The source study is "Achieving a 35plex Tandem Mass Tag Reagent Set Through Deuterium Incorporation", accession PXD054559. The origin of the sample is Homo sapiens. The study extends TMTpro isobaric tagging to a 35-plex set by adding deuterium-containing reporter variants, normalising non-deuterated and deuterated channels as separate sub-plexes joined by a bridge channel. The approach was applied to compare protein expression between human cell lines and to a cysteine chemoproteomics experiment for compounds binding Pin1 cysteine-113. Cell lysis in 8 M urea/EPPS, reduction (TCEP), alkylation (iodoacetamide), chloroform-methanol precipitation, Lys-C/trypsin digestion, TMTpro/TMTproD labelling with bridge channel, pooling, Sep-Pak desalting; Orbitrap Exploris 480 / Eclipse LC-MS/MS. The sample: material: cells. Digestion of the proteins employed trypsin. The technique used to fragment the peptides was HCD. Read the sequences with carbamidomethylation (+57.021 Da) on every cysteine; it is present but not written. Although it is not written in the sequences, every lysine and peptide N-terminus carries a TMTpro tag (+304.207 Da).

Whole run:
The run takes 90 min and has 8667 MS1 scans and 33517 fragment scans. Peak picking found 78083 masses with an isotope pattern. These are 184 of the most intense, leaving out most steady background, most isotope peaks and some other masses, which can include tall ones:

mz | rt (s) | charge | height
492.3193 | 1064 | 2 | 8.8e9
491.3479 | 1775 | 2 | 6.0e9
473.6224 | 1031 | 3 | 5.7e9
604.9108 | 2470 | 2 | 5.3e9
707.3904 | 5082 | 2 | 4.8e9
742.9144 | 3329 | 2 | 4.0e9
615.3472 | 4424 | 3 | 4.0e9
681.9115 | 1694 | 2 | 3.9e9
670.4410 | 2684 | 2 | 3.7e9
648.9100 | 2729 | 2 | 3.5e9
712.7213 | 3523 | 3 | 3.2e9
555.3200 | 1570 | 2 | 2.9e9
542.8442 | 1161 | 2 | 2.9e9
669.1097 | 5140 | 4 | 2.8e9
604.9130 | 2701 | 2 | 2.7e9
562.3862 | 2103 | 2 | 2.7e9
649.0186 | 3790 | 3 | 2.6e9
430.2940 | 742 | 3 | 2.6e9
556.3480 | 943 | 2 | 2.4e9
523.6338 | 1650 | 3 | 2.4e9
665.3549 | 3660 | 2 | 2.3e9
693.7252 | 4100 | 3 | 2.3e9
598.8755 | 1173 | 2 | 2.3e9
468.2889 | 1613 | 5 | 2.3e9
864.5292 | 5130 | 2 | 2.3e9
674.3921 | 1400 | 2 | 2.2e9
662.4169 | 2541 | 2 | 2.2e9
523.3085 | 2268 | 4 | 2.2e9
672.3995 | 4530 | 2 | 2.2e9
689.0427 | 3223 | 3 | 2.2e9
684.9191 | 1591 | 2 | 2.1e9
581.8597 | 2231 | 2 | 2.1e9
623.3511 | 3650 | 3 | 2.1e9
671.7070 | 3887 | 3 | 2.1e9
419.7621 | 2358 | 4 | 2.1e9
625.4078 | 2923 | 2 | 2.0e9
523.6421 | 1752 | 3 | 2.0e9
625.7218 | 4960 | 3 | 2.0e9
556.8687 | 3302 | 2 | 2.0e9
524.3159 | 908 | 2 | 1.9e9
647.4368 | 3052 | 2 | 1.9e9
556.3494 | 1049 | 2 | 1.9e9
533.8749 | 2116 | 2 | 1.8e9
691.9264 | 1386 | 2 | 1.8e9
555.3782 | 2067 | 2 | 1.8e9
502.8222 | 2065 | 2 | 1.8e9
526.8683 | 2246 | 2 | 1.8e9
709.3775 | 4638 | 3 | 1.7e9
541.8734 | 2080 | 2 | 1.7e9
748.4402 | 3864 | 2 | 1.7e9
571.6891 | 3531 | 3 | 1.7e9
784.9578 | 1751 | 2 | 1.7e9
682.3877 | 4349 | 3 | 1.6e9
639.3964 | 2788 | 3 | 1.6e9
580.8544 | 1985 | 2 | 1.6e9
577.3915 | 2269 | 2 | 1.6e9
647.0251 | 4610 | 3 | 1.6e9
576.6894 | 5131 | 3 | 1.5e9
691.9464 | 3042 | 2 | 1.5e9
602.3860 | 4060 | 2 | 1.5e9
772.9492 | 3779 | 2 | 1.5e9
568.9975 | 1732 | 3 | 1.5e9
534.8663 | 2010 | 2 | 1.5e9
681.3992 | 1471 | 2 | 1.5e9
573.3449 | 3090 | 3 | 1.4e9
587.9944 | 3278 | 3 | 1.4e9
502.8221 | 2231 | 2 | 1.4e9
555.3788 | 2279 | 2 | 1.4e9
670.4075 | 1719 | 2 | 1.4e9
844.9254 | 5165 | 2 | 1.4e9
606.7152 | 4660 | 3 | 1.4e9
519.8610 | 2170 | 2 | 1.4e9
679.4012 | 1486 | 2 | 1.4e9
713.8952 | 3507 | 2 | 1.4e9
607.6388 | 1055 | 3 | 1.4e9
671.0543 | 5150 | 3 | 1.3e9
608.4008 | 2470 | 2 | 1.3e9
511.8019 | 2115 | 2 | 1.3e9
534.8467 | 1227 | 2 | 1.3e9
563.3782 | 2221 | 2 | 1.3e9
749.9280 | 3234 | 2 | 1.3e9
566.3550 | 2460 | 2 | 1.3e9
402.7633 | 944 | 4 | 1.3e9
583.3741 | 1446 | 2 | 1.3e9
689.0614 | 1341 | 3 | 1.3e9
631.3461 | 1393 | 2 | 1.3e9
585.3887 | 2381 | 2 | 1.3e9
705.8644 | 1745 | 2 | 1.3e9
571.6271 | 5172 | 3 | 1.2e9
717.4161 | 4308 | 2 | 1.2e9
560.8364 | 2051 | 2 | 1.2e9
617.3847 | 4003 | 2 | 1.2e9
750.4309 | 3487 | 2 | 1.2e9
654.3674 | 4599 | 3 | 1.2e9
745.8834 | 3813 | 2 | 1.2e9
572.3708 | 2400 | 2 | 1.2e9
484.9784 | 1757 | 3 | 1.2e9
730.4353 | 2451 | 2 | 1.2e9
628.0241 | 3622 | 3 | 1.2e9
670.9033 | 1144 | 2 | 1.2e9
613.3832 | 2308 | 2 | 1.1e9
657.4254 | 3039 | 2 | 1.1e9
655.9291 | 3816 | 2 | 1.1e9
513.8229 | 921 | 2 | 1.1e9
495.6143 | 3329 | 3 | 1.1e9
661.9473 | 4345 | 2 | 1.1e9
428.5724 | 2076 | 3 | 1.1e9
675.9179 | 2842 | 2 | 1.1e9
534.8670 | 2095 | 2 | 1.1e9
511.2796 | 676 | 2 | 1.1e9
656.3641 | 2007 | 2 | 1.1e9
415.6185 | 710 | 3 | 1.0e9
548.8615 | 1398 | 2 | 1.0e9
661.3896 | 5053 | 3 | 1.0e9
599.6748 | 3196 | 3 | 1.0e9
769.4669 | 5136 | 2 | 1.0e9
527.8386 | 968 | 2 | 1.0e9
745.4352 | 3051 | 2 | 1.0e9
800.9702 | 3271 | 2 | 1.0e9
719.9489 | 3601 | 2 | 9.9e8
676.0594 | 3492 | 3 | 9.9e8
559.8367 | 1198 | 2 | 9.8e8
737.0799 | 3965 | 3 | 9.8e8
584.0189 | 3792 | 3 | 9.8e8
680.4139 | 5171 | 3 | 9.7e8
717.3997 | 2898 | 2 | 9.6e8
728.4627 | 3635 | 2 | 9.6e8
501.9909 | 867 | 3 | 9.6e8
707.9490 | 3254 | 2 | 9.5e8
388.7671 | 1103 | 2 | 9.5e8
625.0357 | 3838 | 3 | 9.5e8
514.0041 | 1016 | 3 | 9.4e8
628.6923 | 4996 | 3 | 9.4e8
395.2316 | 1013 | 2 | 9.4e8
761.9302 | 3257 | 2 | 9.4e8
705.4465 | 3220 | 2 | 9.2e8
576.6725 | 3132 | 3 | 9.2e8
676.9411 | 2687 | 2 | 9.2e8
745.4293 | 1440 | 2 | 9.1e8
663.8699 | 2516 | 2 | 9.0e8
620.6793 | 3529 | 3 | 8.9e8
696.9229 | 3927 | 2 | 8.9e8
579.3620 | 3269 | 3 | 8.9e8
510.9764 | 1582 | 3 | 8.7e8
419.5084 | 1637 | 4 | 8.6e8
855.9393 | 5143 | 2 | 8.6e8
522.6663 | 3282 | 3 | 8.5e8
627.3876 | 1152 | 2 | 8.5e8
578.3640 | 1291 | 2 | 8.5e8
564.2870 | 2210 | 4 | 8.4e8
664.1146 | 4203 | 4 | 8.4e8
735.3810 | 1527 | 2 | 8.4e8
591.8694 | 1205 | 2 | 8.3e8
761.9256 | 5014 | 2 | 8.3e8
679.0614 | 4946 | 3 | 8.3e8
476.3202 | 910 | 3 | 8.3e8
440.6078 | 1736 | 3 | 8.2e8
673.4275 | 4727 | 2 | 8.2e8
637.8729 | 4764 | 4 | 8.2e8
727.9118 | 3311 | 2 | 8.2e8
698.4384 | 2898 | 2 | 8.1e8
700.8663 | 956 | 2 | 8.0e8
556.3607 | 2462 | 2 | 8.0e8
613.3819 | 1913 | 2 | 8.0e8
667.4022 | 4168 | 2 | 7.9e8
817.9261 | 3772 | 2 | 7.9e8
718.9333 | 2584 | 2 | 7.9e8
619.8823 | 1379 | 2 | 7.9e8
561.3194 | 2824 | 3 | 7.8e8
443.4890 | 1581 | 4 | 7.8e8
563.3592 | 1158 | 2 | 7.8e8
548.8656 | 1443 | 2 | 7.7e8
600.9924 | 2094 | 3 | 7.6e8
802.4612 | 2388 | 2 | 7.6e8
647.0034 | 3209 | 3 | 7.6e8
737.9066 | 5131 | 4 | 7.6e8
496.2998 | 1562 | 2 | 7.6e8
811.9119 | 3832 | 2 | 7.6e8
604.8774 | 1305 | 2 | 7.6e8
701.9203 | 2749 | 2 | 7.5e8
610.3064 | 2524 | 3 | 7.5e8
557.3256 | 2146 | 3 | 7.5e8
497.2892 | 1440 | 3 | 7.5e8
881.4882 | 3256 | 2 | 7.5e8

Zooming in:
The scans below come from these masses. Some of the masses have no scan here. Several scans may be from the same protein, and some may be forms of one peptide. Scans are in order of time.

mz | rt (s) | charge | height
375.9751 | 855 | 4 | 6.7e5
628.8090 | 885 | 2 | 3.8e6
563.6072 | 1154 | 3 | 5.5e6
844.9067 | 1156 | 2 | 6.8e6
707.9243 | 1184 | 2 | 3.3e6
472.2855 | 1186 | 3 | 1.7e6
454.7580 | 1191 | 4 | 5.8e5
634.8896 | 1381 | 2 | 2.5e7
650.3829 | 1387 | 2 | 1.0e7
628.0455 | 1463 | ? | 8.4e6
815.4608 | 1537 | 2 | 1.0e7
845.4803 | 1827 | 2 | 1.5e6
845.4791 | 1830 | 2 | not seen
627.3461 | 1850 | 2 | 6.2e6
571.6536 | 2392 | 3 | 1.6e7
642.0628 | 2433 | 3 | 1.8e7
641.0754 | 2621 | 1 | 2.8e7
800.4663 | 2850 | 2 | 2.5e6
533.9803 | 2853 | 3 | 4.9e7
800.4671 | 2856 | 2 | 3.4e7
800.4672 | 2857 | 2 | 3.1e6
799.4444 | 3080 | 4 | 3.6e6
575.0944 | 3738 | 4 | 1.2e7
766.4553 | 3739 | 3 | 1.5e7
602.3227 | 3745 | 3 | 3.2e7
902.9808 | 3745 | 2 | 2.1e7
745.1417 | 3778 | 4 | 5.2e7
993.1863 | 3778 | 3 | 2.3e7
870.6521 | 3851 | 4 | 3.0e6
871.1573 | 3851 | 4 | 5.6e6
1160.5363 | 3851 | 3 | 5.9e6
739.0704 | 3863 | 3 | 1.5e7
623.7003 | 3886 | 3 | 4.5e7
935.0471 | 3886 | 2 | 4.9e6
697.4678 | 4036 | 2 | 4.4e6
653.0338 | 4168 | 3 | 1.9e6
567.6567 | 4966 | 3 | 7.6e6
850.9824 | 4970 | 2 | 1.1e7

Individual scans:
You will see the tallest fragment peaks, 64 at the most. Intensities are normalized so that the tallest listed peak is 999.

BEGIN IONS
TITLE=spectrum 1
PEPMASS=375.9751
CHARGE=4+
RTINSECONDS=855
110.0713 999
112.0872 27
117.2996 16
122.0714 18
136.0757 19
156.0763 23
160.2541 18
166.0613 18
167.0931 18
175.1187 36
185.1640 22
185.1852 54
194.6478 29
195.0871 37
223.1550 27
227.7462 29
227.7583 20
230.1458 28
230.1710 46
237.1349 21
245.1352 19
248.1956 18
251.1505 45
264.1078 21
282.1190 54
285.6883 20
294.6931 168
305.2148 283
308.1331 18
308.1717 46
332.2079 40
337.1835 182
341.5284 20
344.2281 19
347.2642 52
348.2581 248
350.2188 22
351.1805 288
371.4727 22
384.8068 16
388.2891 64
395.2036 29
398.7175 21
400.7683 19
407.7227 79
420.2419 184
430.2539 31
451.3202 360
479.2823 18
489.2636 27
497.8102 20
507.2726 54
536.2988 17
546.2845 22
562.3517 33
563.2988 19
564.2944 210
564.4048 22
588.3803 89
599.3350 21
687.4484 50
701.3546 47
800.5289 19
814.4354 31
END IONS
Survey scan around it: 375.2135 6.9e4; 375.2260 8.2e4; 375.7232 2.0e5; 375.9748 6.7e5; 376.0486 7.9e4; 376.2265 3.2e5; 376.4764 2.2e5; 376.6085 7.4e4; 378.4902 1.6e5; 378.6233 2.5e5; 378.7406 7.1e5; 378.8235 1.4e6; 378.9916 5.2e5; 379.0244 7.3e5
Match: DSGHLVHK
Confidence in the match: 99%
Source protein: E3 ubiquitin-protein ligase HECTD1 (HECTD1, Q9ULT8)
What each peak is:
immonium H	110.07
internal-GH-CO	167.09
internal-GH	195.09
internal-HL-CO	223.16
internal-VH	237.13
internal-HL	251.15
internal-SGH-H2O	264.11
internal-SGH	282.12
y2^2	294.69
intact tag	305.21
internal-GHL	308.17
y6^3	332.21
y3^2	344.23
internal-HLV	350.22
b4^2	351.18
prec-H2O^4	371.47
internal-SGHL	395.20
b5-H2O^2	398.72
y4^2	400.77
b5^2	407.72
b1	420.24
y1	451.32
a2	479.28
b2-H2O	489.26
y6^2	497.81
b2	507.27
a3	536.30
b3-H2O	546.28
b3	564.29
y2	588.38
y3	687.45
b4	701.35
y4	800.53
b5	814.44

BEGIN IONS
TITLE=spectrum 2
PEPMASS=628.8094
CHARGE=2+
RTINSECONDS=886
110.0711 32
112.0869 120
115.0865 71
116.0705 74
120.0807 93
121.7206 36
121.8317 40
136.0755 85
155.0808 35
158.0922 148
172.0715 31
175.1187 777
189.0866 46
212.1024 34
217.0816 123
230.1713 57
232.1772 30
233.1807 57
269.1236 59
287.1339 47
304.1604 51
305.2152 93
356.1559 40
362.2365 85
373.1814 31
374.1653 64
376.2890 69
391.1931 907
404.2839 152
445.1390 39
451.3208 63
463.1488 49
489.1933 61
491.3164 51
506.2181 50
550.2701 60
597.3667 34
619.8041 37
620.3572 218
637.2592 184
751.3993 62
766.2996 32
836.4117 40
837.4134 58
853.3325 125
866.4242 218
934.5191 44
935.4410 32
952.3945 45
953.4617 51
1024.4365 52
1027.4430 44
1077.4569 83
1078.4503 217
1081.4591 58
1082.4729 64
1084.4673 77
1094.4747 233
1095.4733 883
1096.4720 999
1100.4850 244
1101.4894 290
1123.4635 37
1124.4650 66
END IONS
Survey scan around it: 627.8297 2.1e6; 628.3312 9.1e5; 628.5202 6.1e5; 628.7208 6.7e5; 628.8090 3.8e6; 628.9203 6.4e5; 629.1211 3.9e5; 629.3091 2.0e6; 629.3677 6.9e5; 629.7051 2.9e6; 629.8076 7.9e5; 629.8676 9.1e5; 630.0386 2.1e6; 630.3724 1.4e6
Match: VSEMDSER
Confidence in the match: 99%
Source protein: Liprin-beta-1 (PPFIBP1, Q86W92)
What each peak is:
immonium R-NH3	112.09
y1-NH3	158.09
y1	175.12
internal-SE-CO	189.09
internal-SE	217.08
y2-NH3	287.13
y2	304.16
intact tag	305.22
y3-H2O	373.18
y3-NH3	374.17
a1	376.29
y3	391.19
b1	404.28
internal-SEMD	463.15
y4-NH3	489.19
b2	491.32
y4	506.22
prec-H2O^2	619.80
b3	620.36
y5	637.26
b4	751.40
y6	766.30
y7	853.33
b5	866.42
b6-H2O	935.44
b6	953.46

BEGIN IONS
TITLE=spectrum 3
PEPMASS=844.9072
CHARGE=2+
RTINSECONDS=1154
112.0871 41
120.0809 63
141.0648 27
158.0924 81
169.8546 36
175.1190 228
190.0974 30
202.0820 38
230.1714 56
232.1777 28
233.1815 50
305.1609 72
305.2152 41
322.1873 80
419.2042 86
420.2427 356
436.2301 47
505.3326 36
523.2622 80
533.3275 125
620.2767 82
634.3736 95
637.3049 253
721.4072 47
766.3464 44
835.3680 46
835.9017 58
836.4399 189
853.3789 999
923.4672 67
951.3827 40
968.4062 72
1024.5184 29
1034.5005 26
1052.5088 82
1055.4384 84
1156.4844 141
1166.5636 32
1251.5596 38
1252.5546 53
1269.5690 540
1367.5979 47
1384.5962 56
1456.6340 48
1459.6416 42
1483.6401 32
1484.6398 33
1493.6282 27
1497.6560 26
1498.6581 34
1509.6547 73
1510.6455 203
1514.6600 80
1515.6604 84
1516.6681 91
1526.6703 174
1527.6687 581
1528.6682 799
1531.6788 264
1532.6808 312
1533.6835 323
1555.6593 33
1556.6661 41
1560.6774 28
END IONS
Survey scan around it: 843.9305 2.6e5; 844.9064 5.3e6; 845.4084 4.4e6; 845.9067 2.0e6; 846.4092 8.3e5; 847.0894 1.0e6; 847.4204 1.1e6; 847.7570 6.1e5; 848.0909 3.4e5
Match: DITSDSENSNFR
Confidence in the match: 99%
Source protein: Tumor necrosis factor receptor superfamily member 6 (FAS, P25445)
What each peak is:
immonium R-NH3	112.09
immonium F	120.08
y1-NH3	158.09
y1	175.12
internal-NS	202.08
y2-NH3	305.16
intact tag	305.22
y2	322.19
y3-NH3	419.20
b1	420.24
y3	436.23
a2	505.33
y4	523.26
b2	533.33
y5-NH3	620.28
b3	634.37
y5	637.30
b4	721.41
y6	766.35
y7-H2O	835.37
prec-H2O^2	835.90
b5	836.44
y7	853.38
b6	923.47
y8-NH3	951.38
y8	968.41
a7	1024.52
b7-H2O	1034.50
b7	1052.51
y9	1055.44
y10	1156.48
y11-H2O	1251.56
y11-NH3	1252.55
y11	1269.57
b11-NH3	1497.66
b11-NH3 isotope	1498.66

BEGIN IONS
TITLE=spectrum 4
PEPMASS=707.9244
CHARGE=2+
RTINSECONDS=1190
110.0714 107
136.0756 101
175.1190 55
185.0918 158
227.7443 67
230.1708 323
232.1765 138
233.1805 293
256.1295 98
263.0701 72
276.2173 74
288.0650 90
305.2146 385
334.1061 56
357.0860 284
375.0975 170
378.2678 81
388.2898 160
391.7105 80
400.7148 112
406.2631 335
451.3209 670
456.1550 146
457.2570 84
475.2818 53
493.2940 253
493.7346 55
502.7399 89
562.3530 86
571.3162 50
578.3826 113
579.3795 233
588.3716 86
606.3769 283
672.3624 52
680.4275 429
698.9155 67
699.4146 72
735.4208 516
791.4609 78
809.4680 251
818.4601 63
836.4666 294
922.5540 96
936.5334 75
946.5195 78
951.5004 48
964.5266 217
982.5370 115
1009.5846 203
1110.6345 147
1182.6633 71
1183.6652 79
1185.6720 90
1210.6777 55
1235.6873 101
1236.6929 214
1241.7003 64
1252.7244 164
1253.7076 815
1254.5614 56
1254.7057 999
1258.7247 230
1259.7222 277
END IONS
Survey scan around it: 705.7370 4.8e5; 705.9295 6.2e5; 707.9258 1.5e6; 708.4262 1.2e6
Match: TSLETQK
Confidence in the match: 99%
Source protein: Liprin-beta-1 (PPFIBP1, Q86W92) (or a close relative)
What each peak is:
intact tag	305.21
a1	378.27
b1	406.26
y1	451.32
b2-H2O	475.28
b2	493.29
y2-NH3	562.35
a3	578.38
y2	579.38
b3-H2O	588.37
b3	606.38
y3	680.43
prec-H2O^2	698.92
prec-NH3^2	699.41
b4	735.42
y4-H2O	791.46
y4	809.47
b5-H2O	818.46
b5	836.47
y5	922.55
a6	936.53
b6-H2O	946.52
b6	964.53
y6	1009.58

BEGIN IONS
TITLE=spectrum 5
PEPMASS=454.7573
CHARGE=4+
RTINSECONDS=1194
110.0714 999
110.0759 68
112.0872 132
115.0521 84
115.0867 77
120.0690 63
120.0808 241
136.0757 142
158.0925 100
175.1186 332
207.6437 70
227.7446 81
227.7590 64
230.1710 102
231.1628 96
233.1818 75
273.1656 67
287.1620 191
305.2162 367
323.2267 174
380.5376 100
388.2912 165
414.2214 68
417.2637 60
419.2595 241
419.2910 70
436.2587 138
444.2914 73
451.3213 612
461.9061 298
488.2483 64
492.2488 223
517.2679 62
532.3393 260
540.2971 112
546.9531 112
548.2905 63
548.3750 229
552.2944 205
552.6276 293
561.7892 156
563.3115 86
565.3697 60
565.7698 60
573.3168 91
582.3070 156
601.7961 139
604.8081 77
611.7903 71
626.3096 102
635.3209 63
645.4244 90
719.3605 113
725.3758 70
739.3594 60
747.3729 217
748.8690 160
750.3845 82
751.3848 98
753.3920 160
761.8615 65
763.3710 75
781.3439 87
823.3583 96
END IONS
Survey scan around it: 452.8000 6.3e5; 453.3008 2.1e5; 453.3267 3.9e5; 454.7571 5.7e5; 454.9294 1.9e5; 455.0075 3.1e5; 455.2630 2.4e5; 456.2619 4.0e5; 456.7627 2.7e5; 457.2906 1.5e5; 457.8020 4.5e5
Match: RFEMDREPK
Confidence in the match: 99%
Source protein: DnaJ homolog subfamily C member 14 (DNAJC14, Q6Y2X3)
What each peak is:
immonium R-NH3	112.09
immonium F	120.08
b1^2	231.16
intact tag	305.22
b6^3	380.54
y4^2	417.26
y1	451.32
b5^2	492.25
y6^2	540.30
y2	548.38
b6-NH3^2	561.79
b7-NH3^2	626.31

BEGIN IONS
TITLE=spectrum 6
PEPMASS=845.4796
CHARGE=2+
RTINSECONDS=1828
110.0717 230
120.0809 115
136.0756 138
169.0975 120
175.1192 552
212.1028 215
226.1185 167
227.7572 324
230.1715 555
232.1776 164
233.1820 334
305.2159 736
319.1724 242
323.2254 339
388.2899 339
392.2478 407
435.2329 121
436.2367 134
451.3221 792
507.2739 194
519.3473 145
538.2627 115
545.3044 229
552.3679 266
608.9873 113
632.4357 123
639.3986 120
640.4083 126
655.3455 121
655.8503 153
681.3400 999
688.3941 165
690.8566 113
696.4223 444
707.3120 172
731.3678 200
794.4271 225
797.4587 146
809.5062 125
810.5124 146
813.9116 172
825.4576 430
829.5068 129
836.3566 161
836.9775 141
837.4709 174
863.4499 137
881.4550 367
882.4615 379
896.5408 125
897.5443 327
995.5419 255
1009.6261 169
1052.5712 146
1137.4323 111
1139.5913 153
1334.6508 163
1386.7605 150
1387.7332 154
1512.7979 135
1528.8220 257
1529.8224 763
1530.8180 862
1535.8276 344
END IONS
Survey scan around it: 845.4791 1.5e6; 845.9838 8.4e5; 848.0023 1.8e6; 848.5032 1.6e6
Match: SSSDISLGSTK
Confidence in the match: 99%
Source protein: E3 ubiquitin-protein ligase HECTD1 (HECTD1, Q9ULT8)
What each peak is:
intact tag	305.22
b1	392.25
y1	451.32
y2	552.37
y3	639.40
b4	681.34
y4	696.42
b5	794.43
y5	809.51
prec-NH3^2	836.98
b6-H2O	863.45
b6	881.46
b6 isotope	882.46
y6	896.54
y7	1009.63

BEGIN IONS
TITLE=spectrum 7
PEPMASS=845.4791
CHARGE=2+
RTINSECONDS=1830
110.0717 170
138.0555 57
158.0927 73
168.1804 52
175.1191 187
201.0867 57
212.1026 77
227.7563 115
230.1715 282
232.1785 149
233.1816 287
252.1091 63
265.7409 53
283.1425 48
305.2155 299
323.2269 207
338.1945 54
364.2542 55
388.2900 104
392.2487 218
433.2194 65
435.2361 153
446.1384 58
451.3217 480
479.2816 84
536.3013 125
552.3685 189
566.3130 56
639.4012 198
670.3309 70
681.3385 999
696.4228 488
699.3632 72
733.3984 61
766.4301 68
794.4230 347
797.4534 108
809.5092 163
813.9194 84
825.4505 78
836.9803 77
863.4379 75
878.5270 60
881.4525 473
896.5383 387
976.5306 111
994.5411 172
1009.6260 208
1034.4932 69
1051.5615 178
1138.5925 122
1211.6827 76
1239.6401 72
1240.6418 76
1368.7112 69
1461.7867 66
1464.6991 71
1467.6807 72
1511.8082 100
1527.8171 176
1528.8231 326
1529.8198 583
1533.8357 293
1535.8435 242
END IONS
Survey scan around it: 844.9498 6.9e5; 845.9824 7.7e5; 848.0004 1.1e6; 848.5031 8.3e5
The same precursor as scan 6 and at about the same time. Shared peaks include scan 6's b6, y1, y2, y3, y4, y5, y6 and y7.
Match: SSSDISLGSTK
Confidence in the match: 99%
Source protein: E3 ubiquitin-protein ligase HECTD1 (HECTD1, Q9ULT8)
What each peak is:
intact tag	305.22
a1	364.25
b1	392.25
y1	451.32
b2	479.28
y2	552.37
b3	566.31
y3	639.40
b4	681.34
y4	696.42
a5	766.43
b5	794.42
y5	809.51
b6-H2O	863.44
y6-H2O	878.53
b6	881.45
y6	896.54
b7-H2O	976.53
b7	994.54
y7	1009.63
b8	1051.56
b9	1138.59
y9	1211.68
b10	1239.64
b10 isotope	1240.64

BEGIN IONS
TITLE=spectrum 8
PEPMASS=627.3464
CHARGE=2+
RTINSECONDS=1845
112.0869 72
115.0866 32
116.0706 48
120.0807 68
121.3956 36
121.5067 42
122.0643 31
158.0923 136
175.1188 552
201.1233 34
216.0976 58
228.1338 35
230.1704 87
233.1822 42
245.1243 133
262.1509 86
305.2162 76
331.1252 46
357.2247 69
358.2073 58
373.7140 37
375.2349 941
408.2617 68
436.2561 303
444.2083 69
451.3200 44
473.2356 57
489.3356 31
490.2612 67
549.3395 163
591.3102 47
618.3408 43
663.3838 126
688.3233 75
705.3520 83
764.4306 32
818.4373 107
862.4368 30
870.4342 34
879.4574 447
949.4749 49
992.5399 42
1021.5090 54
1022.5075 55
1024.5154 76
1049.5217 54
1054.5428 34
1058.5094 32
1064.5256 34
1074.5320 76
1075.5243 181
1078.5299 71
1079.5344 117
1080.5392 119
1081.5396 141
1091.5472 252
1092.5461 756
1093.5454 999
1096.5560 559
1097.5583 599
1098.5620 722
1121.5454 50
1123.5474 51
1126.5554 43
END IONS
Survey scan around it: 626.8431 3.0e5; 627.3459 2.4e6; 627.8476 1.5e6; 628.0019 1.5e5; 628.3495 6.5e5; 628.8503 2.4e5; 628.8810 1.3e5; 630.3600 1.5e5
Match: MINTDLSR
Confidence in the match: 99%
Source protein: Large ribosomal subunit protein uL4 (RPL4, P36578)
What each peak is:
immonium R-NH3	112.09
y1-NH3	158.09
y1	175.12
y2-NH3	245.12
y2	262.15
intact tag	305.22
internal-NTD	331.13
y3-H2O	357.22
y3-NH3	358.21
y3	375.23
a1	408.26
b1	436.26
internal-INTD	444.21
y4-NH3	473.24
y4	490.26
b2	549.34
y5	591.31
prec-H2O^2	618.34
b3	663.38
y6-NH3	688.32
y6	705.35
b4	764.43
y7	818.44
b5-NH3	862.44
b5	879.46
b6	992.54

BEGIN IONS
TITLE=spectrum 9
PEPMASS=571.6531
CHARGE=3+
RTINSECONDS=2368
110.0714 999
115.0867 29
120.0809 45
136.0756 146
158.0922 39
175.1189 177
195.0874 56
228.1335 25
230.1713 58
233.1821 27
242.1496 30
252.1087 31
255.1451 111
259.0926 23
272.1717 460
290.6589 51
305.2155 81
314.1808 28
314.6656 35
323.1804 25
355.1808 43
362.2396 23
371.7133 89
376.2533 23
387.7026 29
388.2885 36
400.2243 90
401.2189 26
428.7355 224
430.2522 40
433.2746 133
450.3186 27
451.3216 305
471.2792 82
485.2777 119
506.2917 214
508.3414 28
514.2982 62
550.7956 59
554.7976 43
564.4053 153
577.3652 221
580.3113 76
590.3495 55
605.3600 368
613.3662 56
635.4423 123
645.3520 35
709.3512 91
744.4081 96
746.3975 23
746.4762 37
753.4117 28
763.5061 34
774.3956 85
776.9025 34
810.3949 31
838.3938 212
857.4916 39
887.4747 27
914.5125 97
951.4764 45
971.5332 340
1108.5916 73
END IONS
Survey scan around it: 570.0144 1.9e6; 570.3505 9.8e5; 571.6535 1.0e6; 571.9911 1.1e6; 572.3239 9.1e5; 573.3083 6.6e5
Match: GSGVHGGLMVLEPR
Confidence in the match: 99%
Source protein: Liprin-beta-1 (PPFIBP1, Q86W92)
What each peak is:
immonium H	110.07
y1-NH3	158.09
y1	175.12
internal-HG	195.09
internal-GGL	228.13
internal-HGG	252.11
y2-NH3	255.15
y2	272.17
intact tag	305.22
b1	362.24
b5^2	371.71
b6^2	400.22
y3	401.22
b7^2	428.74
b8^2	485.28
b3	506.29
y4	514.30
b9^2	550.80
y10^2	554.80
a4	577.37
b4	605.36
y5	613.37
y6	744.41
y7	857.49
y8	914.51
y9	971.53
y10	1108.59

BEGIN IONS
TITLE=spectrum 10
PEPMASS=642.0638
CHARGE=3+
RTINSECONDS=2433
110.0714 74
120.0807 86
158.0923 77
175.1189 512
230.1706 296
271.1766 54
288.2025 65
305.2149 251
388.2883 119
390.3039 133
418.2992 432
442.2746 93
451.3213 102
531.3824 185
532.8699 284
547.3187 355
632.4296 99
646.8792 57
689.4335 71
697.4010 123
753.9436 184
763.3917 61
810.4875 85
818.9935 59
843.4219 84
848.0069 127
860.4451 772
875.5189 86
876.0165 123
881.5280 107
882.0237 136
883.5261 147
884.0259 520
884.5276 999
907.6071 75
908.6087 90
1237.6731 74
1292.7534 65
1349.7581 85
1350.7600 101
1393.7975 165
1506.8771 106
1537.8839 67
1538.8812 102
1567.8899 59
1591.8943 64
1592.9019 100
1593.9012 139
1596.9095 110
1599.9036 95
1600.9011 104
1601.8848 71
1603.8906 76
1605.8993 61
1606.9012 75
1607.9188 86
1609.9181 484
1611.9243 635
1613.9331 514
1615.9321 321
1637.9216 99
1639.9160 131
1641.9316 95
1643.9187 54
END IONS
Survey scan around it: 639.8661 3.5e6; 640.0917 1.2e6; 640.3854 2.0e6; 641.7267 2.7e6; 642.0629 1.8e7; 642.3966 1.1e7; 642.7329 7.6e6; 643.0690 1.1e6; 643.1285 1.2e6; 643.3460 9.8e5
Match: LITKPSEGTTLR
Confidence in the match: 99%
Source protein: Double-strand break repair protein MRE11 (MRE11, P49959)
What each peak is:
y1-NH3	158.09
y1	175.12
y2-NH3	271.18
y2	288.20
intact tag	305.21
a1	390.30
b1	418.30
b2	531.38
b4^2	532.87
y5	547.32
b3	632.43
y9^2	646.88
b7^2	689.43
y10^2	697.40
y11^2	753.94
y7	763.39
b10^2	818.99
y8-NH3	843.42
y8	860.45
y9	1292.75
y10	1393.80
y11	1506.88

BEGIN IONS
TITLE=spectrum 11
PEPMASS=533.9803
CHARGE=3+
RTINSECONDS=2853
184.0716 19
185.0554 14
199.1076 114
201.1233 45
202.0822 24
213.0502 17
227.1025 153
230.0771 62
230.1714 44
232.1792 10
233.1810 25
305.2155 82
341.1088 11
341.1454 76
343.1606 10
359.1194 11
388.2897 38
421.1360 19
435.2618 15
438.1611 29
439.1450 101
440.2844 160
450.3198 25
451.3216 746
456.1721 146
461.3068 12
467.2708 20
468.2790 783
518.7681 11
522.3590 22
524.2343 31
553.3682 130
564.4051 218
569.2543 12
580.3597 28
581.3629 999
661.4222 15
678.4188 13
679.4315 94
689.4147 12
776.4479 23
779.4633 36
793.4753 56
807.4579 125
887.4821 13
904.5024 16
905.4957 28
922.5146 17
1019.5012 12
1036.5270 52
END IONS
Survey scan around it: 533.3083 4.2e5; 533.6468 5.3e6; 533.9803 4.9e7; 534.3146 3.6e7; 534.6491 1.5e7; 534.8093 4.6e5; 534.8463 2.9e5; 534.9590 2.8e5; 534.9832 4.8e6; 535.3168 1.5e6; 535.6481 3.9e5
Match: YLPENDLK
Confidence in the match: 99%
Source protein: Serine/threonine-protein phosphatase 6 catalytic subunit (PPP6C, O00743)
What each peak is:
internal-PE-CO	199.11
internal-ND-CO	202.08
internal-PE	227.10
internal-ND	230.08
intact tag	305.22
internal-END-H2O	341.11
internal-PEN	341.15
internal-NDL	343.16
internal-END	359.12
a1	440.28
y1	451.32
internal-PEND	456.17
b1	468.28
a2	553.37
y2	564.41
internal-PENDL	569.25
b2	581.36
y3-H2O	661.42
b3	678.42
y3	679.43
y4-NH3	776.45
a4	779.46
y4	793.48
b4	807.46
y5-H2O	904.50
y5-NH3	905.50
y5	922.51
b6-NH3	1019.50
b6	1036.53

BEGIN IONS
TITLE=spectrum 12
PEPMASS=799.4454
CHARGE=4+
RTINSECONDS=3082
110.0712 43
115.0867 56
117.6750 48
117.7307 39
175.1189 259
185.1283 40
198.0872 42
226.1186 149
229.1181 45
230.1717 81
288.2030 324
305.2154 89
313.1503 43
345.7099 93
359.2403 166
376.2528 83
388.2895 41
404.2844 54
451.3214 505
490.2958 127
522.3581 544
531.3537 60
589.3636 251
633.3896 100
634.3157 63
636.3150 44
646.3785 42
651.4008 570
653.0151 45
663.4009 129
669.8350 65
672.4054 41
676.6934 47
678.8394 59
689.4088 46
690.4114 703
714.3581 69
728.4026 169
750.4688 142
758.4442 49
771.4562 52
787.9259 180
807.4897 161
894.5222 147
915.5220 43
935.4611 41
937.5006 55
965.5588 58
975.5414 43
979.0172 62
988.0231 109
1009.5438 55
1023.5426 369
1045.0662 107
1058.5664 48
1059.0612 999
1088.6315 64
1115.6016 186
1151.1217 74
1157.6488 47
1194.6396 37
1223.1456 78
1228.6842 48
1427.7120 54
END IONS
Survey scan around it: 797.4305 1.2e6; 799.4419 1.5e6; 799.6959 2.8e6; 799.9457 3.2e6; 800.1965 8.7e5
Match: ANVTPQSSSELRPTTTAALASGVEAK
Confidence in the match: 99%
Source protein: 1-phosphatidylinositol 4,5-bisphosphate phosphodiesterase beta-4 (PLCB4, Q15147)
What each peak is:
internal-AL	185.13
internal-PQ	226.12
internal-VE	229.12
intact tag	305.22
internal-PQS	313.15
b1	376.25
y1	451.32
b2	490.30
y2	522.36
b3	589.36
y3-H2O	633.39
y3	651.40
b4-H2O	672.41
b4	690.41
y4	750.47
b12^2	787.93
y5	807.49
y6	894.52
b6	915.52
b15^2	937.50
y7	965.56
b16-H2O^2	979.02
b16^2	988.02
b17^2	1023.54
b18^2	1059.06
b19^2	1115.60
b20^2	1151.12
b21^2	1194.64
b22^2	1223.15

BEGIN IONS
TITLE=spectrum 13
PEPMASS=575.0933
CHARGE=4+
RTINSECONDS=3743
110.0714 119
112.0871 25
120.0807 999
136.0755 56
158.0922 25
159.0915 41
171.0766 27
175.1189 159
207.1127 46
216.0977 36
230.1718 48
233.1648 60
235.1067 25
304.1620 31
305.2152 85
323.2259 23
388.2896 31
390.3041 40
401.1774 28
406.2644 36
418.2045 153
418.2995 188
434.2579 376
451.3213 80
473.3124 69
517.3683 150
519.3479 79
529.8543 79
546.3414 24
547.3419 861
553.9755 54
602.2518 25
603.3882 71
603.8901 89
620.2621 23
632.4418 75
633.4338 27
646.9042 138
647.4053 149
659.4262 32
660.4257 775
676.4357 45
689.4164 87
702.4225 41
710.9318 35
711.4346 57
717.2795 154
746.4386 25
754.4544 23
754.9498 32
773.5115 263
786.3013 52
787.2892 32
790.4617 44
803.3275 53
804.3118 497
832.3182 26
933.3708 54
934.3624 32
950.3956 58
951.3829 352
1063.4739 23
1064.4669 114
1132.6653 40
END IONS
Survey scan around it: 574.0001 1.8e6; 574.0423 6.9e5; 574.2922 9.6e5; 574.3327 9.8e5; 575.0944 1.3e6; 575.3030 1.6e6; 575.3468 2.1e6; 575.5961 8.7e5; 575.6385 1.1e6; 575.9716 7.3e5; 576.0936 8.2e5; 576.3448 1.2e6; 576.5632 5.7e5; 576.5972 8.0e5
Match: LVN(deam)GTSQSFIIRPQK
Confidence in the match: 95%
Source protein: Focal adhesion kinase 1 (PTK2, Q05397)
What each peak is:
immonium R-NH3	112.09
immonium F	120.08
intact tag	305.22
a1	390.30
b1	418.30
y1	451.32
y5^2	473.31
b2	517.37
y6^2	529.85
y7^2	603.39
y7^2 isotope	603.89
y8^2	646.90
y8^2 isotope	647.41
y3	676.44
b4	689.42
y9-NH3^2	702.42
y9^2	710.93
y9^2 isotope	711.43
y10^2	754.45
y10^2 isotope	754.95
b5	790.46

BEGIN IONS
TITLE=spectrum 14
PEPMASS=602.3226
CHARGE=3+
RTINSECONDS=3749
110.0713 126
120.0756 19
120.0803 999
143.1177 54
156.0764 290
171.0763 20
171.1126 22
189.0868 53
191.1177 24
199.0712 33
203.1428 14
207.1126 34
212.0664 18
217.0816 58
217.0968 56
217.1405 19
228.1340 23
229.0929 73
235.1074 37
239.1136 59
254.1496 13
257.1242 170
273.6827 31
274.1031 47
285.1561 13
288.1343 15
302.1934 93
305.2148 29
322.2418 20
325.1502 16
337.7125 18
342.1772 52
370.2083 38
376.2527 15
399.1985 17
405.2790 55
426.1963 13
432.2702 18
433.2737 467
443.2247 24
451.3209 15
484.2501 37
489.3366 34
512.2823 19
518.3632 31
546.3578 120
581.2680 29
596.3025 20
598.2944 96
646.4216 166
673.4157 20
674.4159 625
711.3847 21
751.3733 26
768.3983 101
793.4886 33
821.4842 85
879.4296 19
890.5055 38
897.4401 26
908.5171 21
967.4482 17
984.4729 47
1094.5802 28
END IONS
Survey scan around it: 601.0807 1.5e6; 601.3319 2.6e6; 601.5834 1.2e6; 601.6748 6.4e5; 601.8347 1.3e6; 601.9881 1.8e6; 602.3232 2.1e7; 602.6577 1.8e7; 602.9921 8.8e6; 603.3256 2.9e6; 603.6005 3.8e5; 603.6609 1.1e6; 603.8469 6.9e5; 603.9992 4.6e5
Match: QIGAFSEGINNLTH
Confidence in the match: 99%
Source protein: Liprin-beta-1 (PPFIBP1, Q86W92)
What each peak is:
immonium H	110.07
immonium F	120.08
internal-IG-CO	143.12
y1	156.08
internal-IG	171.11
internal-SE-CO	189.09
internal-SE-H2O	199.07
internal-FS-CO	207.11
internal-SE	217.08
internal-FS-H2O	217.10
internal-IN	228.13
internal-NN	229.09
internal-FS	235.11
y2-H2O	239.11
y2	257.12
internal-SEG	274.10
internal-GIN	285.16
intact tag	305.21
internal-INN	342.18
y3	370.21
internal-GINN	399.20
a1	405.28
b1	433.27
internal-NNLT	443.22
y4	484.25
a2	518.36
b2	546.36
y5-NH3	581.27
y5	598.29
a4	646.42
b4	674.42
y6	711.38
y7-NH3	751.37
y7	768.40
a5	793.49
b5	821.48
y8-H2O	879.43
b6-H2O	890.51
y8	897.44
b6	908.52
y9-NH3	967.45
y9	984.47
b8	1094.58

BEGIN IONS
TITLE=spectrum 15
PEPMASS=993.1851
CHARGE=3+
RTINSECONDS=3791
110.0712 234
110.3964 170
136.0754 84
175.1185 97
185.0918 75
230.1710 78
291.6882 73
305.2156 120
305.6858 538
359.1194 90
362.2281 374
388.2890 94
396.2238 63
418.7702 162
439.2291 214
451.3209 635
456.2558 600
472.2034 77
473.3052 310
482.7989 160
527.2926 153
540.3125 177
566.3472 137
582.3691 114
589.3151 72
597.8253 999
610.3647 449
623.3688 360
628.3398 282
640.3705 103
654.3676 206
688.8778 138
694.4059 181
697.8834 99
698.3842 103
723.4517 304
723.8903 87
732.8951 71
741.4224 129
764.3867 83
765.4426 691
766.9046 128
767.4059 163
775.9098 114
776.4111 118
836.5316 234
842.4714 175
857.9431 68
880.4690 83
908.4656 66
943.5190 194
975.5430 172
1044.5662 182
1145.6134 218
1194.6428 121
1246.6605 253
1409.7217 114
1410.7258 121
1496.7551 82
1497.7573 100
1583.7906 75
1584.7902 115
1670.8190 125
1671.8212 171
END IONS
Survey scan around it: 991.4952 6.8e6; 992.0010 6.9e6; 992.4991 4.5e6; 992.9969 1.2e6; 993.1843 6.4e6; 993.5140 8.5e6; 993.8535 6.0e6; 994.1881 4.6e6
Match: PAHLLQDDISSSYTTTTTITAPPSR
Confidence in the match: 99%
Source protein: Stearoyl-CoA desaturase (SCD, O00767)
What each peak is:
immonium H	110.07
immonium Y	136.08
y1	175.12
internal-PS	185.09
intact tag	305.22
b3^2	305.69
internal-QDD	359.12
b4^2	362.23
b5^2	418.77
y4-NH3	439.23
y4	456.26
internal-LQDD	472.20
b2	473.31
b6^2	482.80
y5	527.29
b7^2	540.31
a3	582.37
b8-NH3^2	589.32
b8^2	597.83
b3	610.36
y6	628.34
b9^2	654.37
b10-H2O^2	688.88
b10^2	697.88
b10^2 isotope	698.38
b4	723.45
y7	741.42
b12-H2O^2	775.91
b12-H2O^2 isotope	776.41
b5	836.53
y8	842.47
b14-NH3^2	908.47
y9	943.52
y10	1044.57
y11	1145.61
b8	1194.64
y12	1246.66
y13	1409.72
y13 isotope	1410.73
y14	1496.76
y14 isotope	1497.76
y15	1583.79
y15 isotope	1584.79
y16	1670.82
y16 isotope	1671.82

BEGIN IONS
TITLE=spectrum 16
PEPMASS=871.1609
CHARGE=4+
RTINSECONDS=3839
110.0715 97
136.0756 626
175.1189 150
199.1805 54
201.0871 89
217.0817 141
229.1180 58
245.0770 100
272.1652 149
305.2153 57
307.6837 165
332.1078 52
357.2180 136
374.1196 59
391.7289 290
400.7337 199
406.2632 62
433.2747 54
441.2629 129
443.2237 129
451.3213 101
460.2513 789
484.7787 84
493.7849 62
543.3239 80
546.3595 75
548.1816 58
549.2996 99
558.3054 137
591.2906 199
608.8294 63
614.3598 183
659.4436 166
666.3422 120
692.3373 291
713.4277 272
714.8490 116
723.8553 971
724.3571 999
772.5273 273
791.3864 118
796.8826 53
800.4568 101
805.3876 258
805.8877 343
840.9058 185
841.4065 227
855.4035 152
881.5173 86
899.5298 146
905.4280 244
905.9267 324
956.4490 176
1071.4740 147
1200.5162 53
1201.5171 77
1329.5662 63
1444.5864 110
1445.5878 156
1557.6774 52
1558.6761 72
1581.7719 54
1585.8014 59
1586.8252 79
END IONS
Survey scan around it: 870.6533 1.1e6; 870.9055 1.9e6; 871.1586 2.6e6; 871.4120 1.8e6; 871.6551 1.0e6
Match: THAVSVSETDDYAEIIDEEDTYTMPSTR picked at isotope +2
Confidence in the match: 99%
Source protein: Focal adhesion kinase 1 (PTK2, Q05397)
What each peak is:
immonium H	110.07
immonium Y	136.08
y1	175.12
internal-AE	201.09
internal-SE	217.08
internal-ID	229.12
internal-DE	245.08
b2^2	272.17
intact tag	305.22
b3^2	307.68
internal-TDD	332.11
b4^2	357.22
internal-DEE	374.12
b5-H2O^2	391.73
b5^2	400.73
b1	406.26
b6-H2O^2	441.26
y4-NH3	443.22
y4	460.25
b7-H2O^2	484.78
b7^2	493.78
b2	543.32
b8-H2O^2	549.30
b8^2	558.31
y5	591.29
b9^2	608.83
b3	614.36
b10^2	666.34
y6	692.34
b4	713.43
b11-H2O^2	714.85
b11^2	723.86
b11^2 isotope	724.36
b5	800.46
b12^2	805.39
b12^2 isotope	805.89
b13^2	840.91
b13^2 isotope	841.41
y7	855.40
b6-H2O	881.52
b6	899.53
b14^2	905.43
b14^2 isotope	905.93
y8	956.45
y9	1071.47
y10	1200.52
y10 isotope	1201.52
y11	1329.57
y12	1444.59
y12 isotope	1445.59
y13	1557.68
y13 isotope	1558.68

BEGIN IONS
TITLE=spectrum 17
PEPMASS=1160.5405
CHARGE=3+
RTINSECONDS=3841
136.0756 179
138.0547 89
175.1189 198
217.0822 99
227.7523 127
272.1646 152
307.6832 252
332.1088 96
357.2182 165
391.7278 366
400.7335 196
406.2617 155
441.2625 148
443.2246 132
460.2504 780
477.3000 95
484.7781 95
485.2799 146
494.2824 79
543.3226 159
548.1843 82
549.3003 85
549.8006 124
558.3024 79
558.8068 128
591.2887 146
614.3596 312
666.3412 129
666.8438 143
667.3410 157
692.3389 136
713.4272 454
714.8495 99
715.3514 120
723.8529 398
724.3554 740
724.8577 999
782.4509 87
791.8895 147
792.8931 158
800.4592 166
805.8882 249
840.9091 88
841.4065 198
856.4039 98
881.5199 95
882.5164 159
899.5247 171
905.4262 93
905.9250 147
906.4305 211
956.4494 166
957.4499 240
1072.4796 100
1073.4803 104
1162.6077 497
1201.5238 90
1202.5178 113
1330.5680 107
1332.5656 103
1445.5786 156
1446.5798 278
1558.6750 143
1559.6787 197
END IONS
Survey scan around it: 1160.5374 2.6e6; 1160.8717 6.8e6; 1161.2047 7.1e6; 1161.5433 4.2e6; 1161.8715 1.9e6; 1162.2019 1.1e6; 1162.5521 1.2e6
Match: THAVSVSETDDYAEIIDEEDTYTMPSTR
Confidence in the match: 99%
Source protein: Focal adhesion kinase 1 (PTK2, Q05397)
What each peak is:
immonium Y	136.08
y1	175.12
internal-SE	217.08
b2^2	272.16
b3^2	307.68
internal-TDD	332.11
b4^2	357.22
b5-H2O^2	391.73
b5^2	400.73
b1	406.26
b6-H2O^2	441.26
y4-NH3	443.22
y4	460.25
b7-H2O^2	484.78
b2	543.32
b8-H2O^2	549.30
b8^2	558.30
y5	591.29
b3	614.36
b10^2	666.34
b10^2 isotope	666.84
b10^2 2nd isotope	667.34
y6	692.34
b4	713.43
b11-H2O^2	714.85
b11-H2O^2 isotope	715.35
b11^2	723.85
b5-H2O	782.45
b5	800.46
b13^2	840.91
b6-H2O	881.52
b6	899.52
b14^2	905.43
b14^2 isotope	905.93
b14^2 2nd isotope	906.43
y8	956.45

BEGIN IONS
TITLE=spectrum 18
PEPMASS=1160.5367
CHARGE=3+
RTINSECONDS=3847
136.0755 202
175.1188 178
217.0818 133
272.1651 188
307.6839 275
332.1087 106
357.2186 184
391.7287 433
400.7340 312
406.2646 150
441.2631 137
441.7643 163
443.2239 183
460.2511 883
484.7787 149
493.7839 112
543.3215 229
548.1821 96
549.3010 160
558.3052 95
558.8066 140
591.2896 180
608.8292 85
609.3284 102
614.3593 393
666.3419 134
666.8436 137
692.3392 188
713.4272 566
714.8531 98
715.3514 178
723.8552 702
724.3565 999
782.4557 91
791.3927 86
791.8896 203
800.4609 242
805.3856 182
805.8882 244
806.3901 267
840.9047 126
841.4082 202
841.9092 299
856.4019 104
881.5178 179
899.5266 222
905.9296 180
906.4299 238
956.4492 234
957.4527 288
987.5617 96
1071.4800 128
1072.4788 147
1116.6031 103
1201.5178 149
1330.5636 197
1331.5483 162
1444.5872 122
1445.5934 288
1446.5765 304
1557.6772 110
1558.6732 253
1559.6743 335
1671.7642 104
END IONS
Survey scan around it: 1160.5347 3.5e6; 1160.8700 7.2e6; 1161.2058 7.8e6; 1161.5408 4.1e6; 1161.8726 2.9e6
Same precursor as scan 17 and at about the same time. The peaks in common include that scan's b10^2, b11^2, b13^2, y1, y4, y5, y6 and y8.
Match: THAVSVSETDDYAEIIDEEDTYTMPSTR
Confidence in the match: 99%
Source protein: Focal adhesion kinase 1 (PTK2, Q05397)
What each peak is:
immonium Y	136.08
y1	175.12
internal-SE	217.08
b2^2	272.17
b3^2	307.68
internal-TDD	332.11
b4^2	357.22
b5-H2O^2	391.73
b5^2	400.73
b1	406.26
b6-H2O^2	441.26
y4-NH3	443.22
y4	460.25
b7-H2O^2	484.78
b7^2	493.78
b2	543.32
b8-H2O^2	549.30
b8^2	558.31
y5	591.29
b9^2	608.83
b9^2 isotope	609.33
b3	614.36
b10^2	666.34
b10^2 isotope	666.84
y6	692.34
b4	713.43
b11-H2O^2	714.85
b11^2	723.86
b11^2 isotope	724.36
b5-H2O	782.46
b5	800.46
b12^2	805.39
b12^2 isotope	805.89
b12^2 2nd isotope	806.39
b13^2	840.90
b13^2 isotope	841.41
b13^2 2nd isotope	841.91
b6-H2O	881.52
b6	899.53
y8	956.45
y9	1071.48
y9 isotope	1072.48
y12	1444.59
y13	1557.68

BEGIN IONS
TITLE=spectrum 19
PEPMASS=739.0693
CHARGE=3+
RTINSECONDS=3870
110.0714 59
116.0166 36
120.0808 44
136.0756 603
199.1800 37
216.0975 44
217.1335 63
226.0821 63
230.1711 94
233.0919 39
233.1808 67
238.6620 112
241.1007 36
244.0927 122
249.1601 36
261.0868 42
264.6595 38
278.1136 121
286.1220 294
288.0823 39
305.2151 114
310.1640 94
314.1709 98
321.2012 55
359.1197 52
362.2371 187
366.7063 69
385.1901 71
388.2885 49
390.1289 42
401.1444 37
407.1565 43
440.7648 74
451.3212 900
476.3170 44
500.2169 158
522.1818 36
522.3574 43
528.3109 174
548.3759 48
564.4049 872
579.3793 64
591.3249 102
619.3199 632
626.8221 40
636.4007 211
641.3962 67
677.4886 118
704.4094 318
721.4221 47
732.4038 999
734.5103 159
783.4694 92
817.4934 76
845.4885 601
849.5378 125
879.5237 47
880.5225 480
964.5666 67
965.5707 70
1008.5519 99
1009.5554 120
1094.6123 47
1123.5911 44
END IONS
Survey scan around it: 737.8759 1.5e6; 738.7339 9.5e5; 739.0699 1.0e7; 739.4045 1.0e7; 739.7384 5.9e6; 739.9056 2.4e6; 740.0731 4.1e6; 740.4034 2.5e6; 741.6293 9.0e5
Match: GPCIIYNEDN(deam)GIIK
Confidence in the match: 99%
Source protein: Large ribosomal subunit protein uL4 (RPL4, P36578)
What each peak is:
immonium Y	136.08
internal-NE-CO	216.10
internal-NE-H2O	226.08
internal-NE	244.09
internal-YN	278.11
internal-DN(deam)G	288.08
intact tag	305.22
internal-NED	359.12
b1	362.24
internal-YNE	407.16
y1	451.32
internal-YNED	522.18
y2	564.40
a3	591.32
b3	619.32
y3	677.49
a4	704.41
b4	732.40
y4	734.51
a5	817.49
b5	845.49
y5	849.54
y6	964.57
y6 isotope	965.57
b6	1008.55
b6 isotope	1009.56

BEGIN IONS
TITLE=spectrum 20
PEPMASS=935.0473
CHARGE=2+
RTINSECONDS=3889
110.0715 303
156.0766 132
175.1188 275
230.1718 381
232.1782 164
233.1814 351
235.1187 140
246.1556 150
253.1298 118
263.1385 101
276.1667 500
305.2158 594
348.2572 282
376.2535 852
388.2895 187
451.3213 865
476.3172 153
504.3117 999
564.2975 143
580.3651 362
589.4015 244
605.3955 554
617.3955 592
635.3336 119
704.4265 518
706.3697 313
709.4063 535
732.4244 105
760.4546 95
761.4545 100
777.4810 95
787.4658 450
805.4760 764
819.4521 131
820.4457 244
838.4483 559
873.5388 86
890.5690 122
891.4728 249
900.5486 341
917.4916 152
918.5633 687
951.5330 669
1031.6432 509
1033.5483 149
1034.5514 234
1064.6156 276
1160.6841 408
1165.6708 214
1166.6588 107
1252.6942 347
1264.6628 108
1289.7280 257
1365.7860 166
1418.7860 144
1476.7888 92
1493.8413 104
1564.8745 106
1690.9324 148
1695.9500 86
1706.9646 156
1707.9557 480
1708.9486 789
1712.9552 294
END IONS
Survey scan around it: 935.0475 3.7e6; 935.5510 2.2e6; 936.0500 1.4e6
Match: AQLSTILEEEK
Confidence in the match: 99%
Source protein: Focal adhesion kinase 1 (PTK2, Q05397)
What each peak is:
intact tag	305.22
a1	348.26
b1	376.25
y1	451.32
a2	476.32
b2	504.31
y2	580.37
a3	589.40
b3	617.40
b4	704.43
y3	709.41
a5	777.48
b5-H2O	787.47
b5	805.48
y4-H2O	820.45
y4	838.45
a6	890.57
b6-H2O	900.55
b6	918.56
y5	951.53
b7	1031.64
y6	1064.62
b8	1160.68
y7	1165.67
y8	1252.69
b9	1289.73
y9	1365.79
b10	1418.79
y10	1493.84

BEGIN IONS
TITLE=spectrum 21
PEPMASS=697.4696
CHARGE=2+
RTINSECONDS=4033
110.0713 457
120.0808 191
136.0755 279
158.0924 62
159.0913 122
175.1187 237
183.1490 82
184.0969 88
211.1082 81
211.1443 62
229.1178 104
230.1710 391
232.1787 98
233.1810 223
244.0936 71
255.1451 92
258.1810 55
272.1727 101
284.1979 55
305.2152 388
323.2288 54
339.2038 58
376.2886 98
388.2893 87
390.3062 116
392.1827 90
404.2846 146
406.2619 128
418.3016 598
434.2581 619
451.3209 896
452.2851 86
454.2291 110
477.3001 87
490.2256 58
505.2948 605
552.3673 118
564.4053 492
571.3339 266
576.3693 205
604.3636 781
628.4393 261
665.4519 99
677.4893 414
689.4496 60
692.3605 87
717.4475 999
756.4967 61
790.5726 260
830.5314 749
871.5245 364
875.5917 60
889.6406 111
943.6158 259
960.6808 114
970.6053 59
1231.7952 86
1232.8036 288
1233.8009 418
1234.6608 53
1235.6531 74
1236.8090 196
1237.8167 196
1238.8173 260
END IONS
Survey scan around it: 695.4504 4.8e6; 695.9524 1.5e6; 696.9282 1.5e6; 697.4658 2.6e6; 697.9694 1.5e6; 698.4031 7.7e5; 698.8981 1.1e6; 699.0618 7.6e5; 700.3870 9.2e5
Match: EAVLLLK
Confidence in the match: 99%
Source protein: Large ribosomal subunit protein uL4 (RPL4, P36578)
What each peak is:
internal-AVL	284.20
intact tag	305.22
a1	406.26
b1	434.26
y1	451.32
a2	477.30
b2	505.29
y2	564.41
a3	576.37
b3	604.36
y3	677.49
a4	689.45
b4	717.45
y4	790.57
b5	830.53
y5	889.64
b6	943.62
y6	960.68

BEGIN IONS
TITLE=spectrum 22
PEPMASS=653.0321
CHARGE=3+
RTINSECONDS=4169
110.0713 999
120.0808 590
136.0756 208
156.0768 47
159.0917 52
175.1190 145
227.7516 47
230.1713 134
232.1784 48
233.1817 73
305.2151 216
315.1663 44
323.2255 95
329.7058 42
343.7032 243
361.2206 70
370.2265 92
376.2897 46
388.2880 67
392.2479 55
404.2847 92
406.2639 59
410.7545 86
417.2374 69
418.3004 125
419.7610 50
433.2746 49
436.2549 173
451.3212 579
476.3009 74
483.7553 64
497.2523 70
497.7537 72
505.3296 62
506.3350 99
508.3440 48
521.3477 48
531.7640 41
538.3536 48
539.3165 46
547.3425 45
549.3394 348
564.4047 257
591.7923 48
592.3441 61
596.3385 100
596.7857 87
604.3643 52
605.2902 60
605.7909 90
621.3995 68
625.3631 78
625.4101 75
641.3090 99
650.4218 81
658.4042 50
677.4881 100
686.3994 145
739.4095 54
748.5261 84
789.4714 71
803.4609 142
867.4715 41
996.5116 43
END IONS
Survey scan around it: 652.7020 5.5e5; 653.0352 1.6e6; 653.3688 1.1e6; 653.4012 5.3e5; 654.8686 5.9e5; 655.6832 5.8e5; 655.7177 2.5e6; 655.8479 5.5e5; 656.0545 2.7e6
Match: MIHFCSEALLK
Confidence in the match: 90%
Source protein: E3 ubiquitin-protein ligase HECTD1 (HECTD1, Q9ULT8)
What each peak is:
immonium H	110.07
immonium F	120.08
intact tag	305.22
b3^2	343.70
b4^2	417.24
b1	436.25
y1	451.32
b5^2	497.25
b5^2 isotope	497.75
a2	521.35
b6-H2O^2	531.76
b2	549.34
y2	564.40
b7^2	605.29
b7^2 isotope	605.79
a3	658.40
y3	677.49
b3	686.40
y4	748.53

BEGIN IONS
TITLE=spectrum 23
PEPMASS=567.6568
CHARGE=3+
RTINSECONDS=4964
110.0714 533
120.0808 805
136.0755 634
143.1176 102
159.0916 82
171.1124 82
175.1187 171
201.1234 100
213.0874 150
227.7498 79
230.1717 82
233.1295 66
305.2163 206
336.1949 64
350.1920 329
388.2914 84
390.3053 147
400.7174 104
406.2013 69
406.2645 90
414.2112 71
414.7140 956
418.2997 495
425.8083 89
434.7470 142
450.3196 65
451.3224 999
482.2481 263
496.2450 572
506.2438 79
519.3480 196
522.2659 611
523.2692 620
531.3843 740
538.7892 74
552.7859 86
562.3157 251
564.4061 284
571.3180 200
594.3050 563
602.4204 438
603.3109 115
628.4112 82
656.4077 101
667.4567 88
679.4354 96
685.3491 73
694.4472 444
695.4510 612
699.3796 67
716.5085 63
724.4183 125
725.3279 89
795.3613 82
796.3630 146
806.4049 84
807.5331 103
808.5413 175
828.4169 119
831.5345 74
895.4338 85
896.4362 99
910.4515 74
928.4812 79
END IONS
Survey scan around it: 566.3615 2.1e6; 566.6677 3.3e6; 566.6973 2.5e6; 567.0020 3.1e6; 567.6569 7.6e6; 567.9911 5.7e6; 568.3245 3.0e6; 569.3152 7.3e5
Match: ILYIVASDPYSR
Confidence in the match: 99%
Source protein: E3 ubiquitin-protein ligase HECTD1 (HECTD1, Q9ULT8)
What each peak is:
immonium Y	136.08
y1	175.12
intact tag	305.22
a1	390.31
b1	418.30
y4	522.27
b2	531.38
b3	694.45
y7	795.36
b4	807.53

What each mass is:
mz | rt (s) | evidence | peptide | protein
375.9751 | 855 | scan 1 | DSGHLVHK | HECTD1
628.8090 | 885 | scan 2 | VSEMDSER | PPFIBP1
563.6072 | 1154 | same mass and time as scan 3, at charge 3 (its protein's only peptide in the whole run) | DITSDSENSNFR | FAS (rests on one peptide)
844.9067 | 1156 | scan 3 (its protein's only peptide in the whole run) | DITSDSENSNFR | FAS (rests on one peptide)
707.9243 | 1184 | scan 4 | TSLETQK | PPFIBP1 (or a close relative)
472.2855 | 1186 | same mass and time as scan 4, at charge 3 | TSLETQK | PPFIBP1 (or a close relative)
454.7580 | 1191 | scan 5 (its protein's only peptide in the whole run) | RFEMDREPK | DNAJC14 (rests on one peptide)
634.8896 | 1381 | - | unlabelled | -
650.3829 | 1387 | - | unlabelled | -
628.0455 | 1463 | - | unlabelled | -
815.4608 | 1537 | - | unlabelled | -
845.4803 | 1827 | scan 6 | SSSDISLGSTK | HECTD1
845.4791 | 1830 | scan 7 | SSSDISLGSTK | HECTD1
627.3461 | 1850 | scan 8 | MINTDLSR | RPL4
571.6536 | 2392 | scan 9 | GSGVHGGLMVLEPR | PPFIBP1
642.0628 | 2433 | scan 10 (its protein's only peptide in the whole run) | LITKPSEGTTLR | MRE11 (rests on one peptide)
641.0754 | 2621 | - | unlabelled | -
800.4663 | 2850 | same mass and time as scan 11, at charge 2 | YLPENDLK | PPP6C
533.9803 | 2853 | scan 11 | YLPENDLK | PPP6C
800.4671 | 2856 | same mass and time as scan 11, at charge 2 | YLPENDLK | PPP6C
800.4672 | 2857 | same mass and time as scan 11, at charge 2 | YLPENDLK | PPP6C
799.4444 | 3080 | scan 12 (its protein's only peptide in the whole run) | ANVTPQSSSELRPTTTAALASGVEAK | PLCB4 (rests on one peptide)
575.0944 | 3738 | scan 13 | LVN(deam)GTSQSFIIRPQK | PTK2
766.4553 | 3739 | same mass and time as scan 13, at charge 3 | LVN(deam)GTSQSFIIRPQK | PTK2
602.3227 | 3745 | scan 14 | QIGAFSEGINNLTH | PPFIBP1
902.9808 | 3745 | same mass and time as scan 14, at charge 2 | QIGAFSEGINNLTH | PPFIBP1
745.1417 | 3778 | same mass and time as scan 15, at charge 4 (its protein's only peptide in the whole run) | PAHLLQDDISSSYTTTTTITAPPSR | SCD (rests on one peptide)
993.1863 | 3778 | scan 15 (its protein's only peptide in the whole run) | PAHLLQDDISSSYTTTTTITAPPSR | SCD (rests on one peptide)
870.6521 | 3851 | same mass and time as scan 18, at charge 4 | THAVSVSETDDYAEIIDEEDTYTMPSTR | PTK2
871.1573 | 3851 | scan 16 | THAVSVSETDDYAEIIDEEDTYTMPSTR picked at isotope +2 | PTK2
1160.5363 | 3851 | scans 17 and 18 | THAVSVSETDDYAEIIDEEDTYTMPSTR | PTK2
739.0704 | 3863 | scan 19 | GPCIIYNEDN(deam)GIIK | RPL4
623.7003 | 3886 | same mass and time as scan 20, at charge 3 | AQLSTILEEEK | PTK2
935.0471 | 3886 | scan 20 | AQLSTILEEEK | PTK2
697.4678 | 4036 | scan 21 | EAVLLLK | RPL4
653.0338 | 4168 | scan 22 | MIHFCSEALLK | HECTD1
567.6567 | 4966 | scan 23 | ILYIVASDPYSR | HECTD1
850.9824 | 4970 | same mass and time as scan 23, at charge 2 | ILYIVASDPYSR | HECTD1

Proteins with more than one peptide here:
- Scans 1, 6, 7, 22 and 23: 4 peptides of E3 ubiquitin-protein ligase HECTD1 (HECTD1, Q9ULT8). These scans cover residues 153-160, 551-561, 1393-1403 and 2006-2017 of its 2610 residues.
- Scans 2, 4, 9 and 14: 4 peptides of Liprin-beta-1 (PPFIBP1, Q86W92). These scans cover residues 163-169, 214-221, 830-843 and 971-984 of its 1011 residues. 1 of the peptides could also come from a close relative.
- Scans 8, 19 and 21: 3 peptides of Large ribosomal subunit protein uL4 (RPL4, P36578). These scans cover residues 166-172, 206-219 and 284-291 of its 427 residues.
- Scans 13, 16, 17, 18 and 20: 3 peptides of Focal adhesion kinase 1 (PTK2, Q05397). These scans cover residues 350-364, 386-413 and 674-684 of its 1052 residues.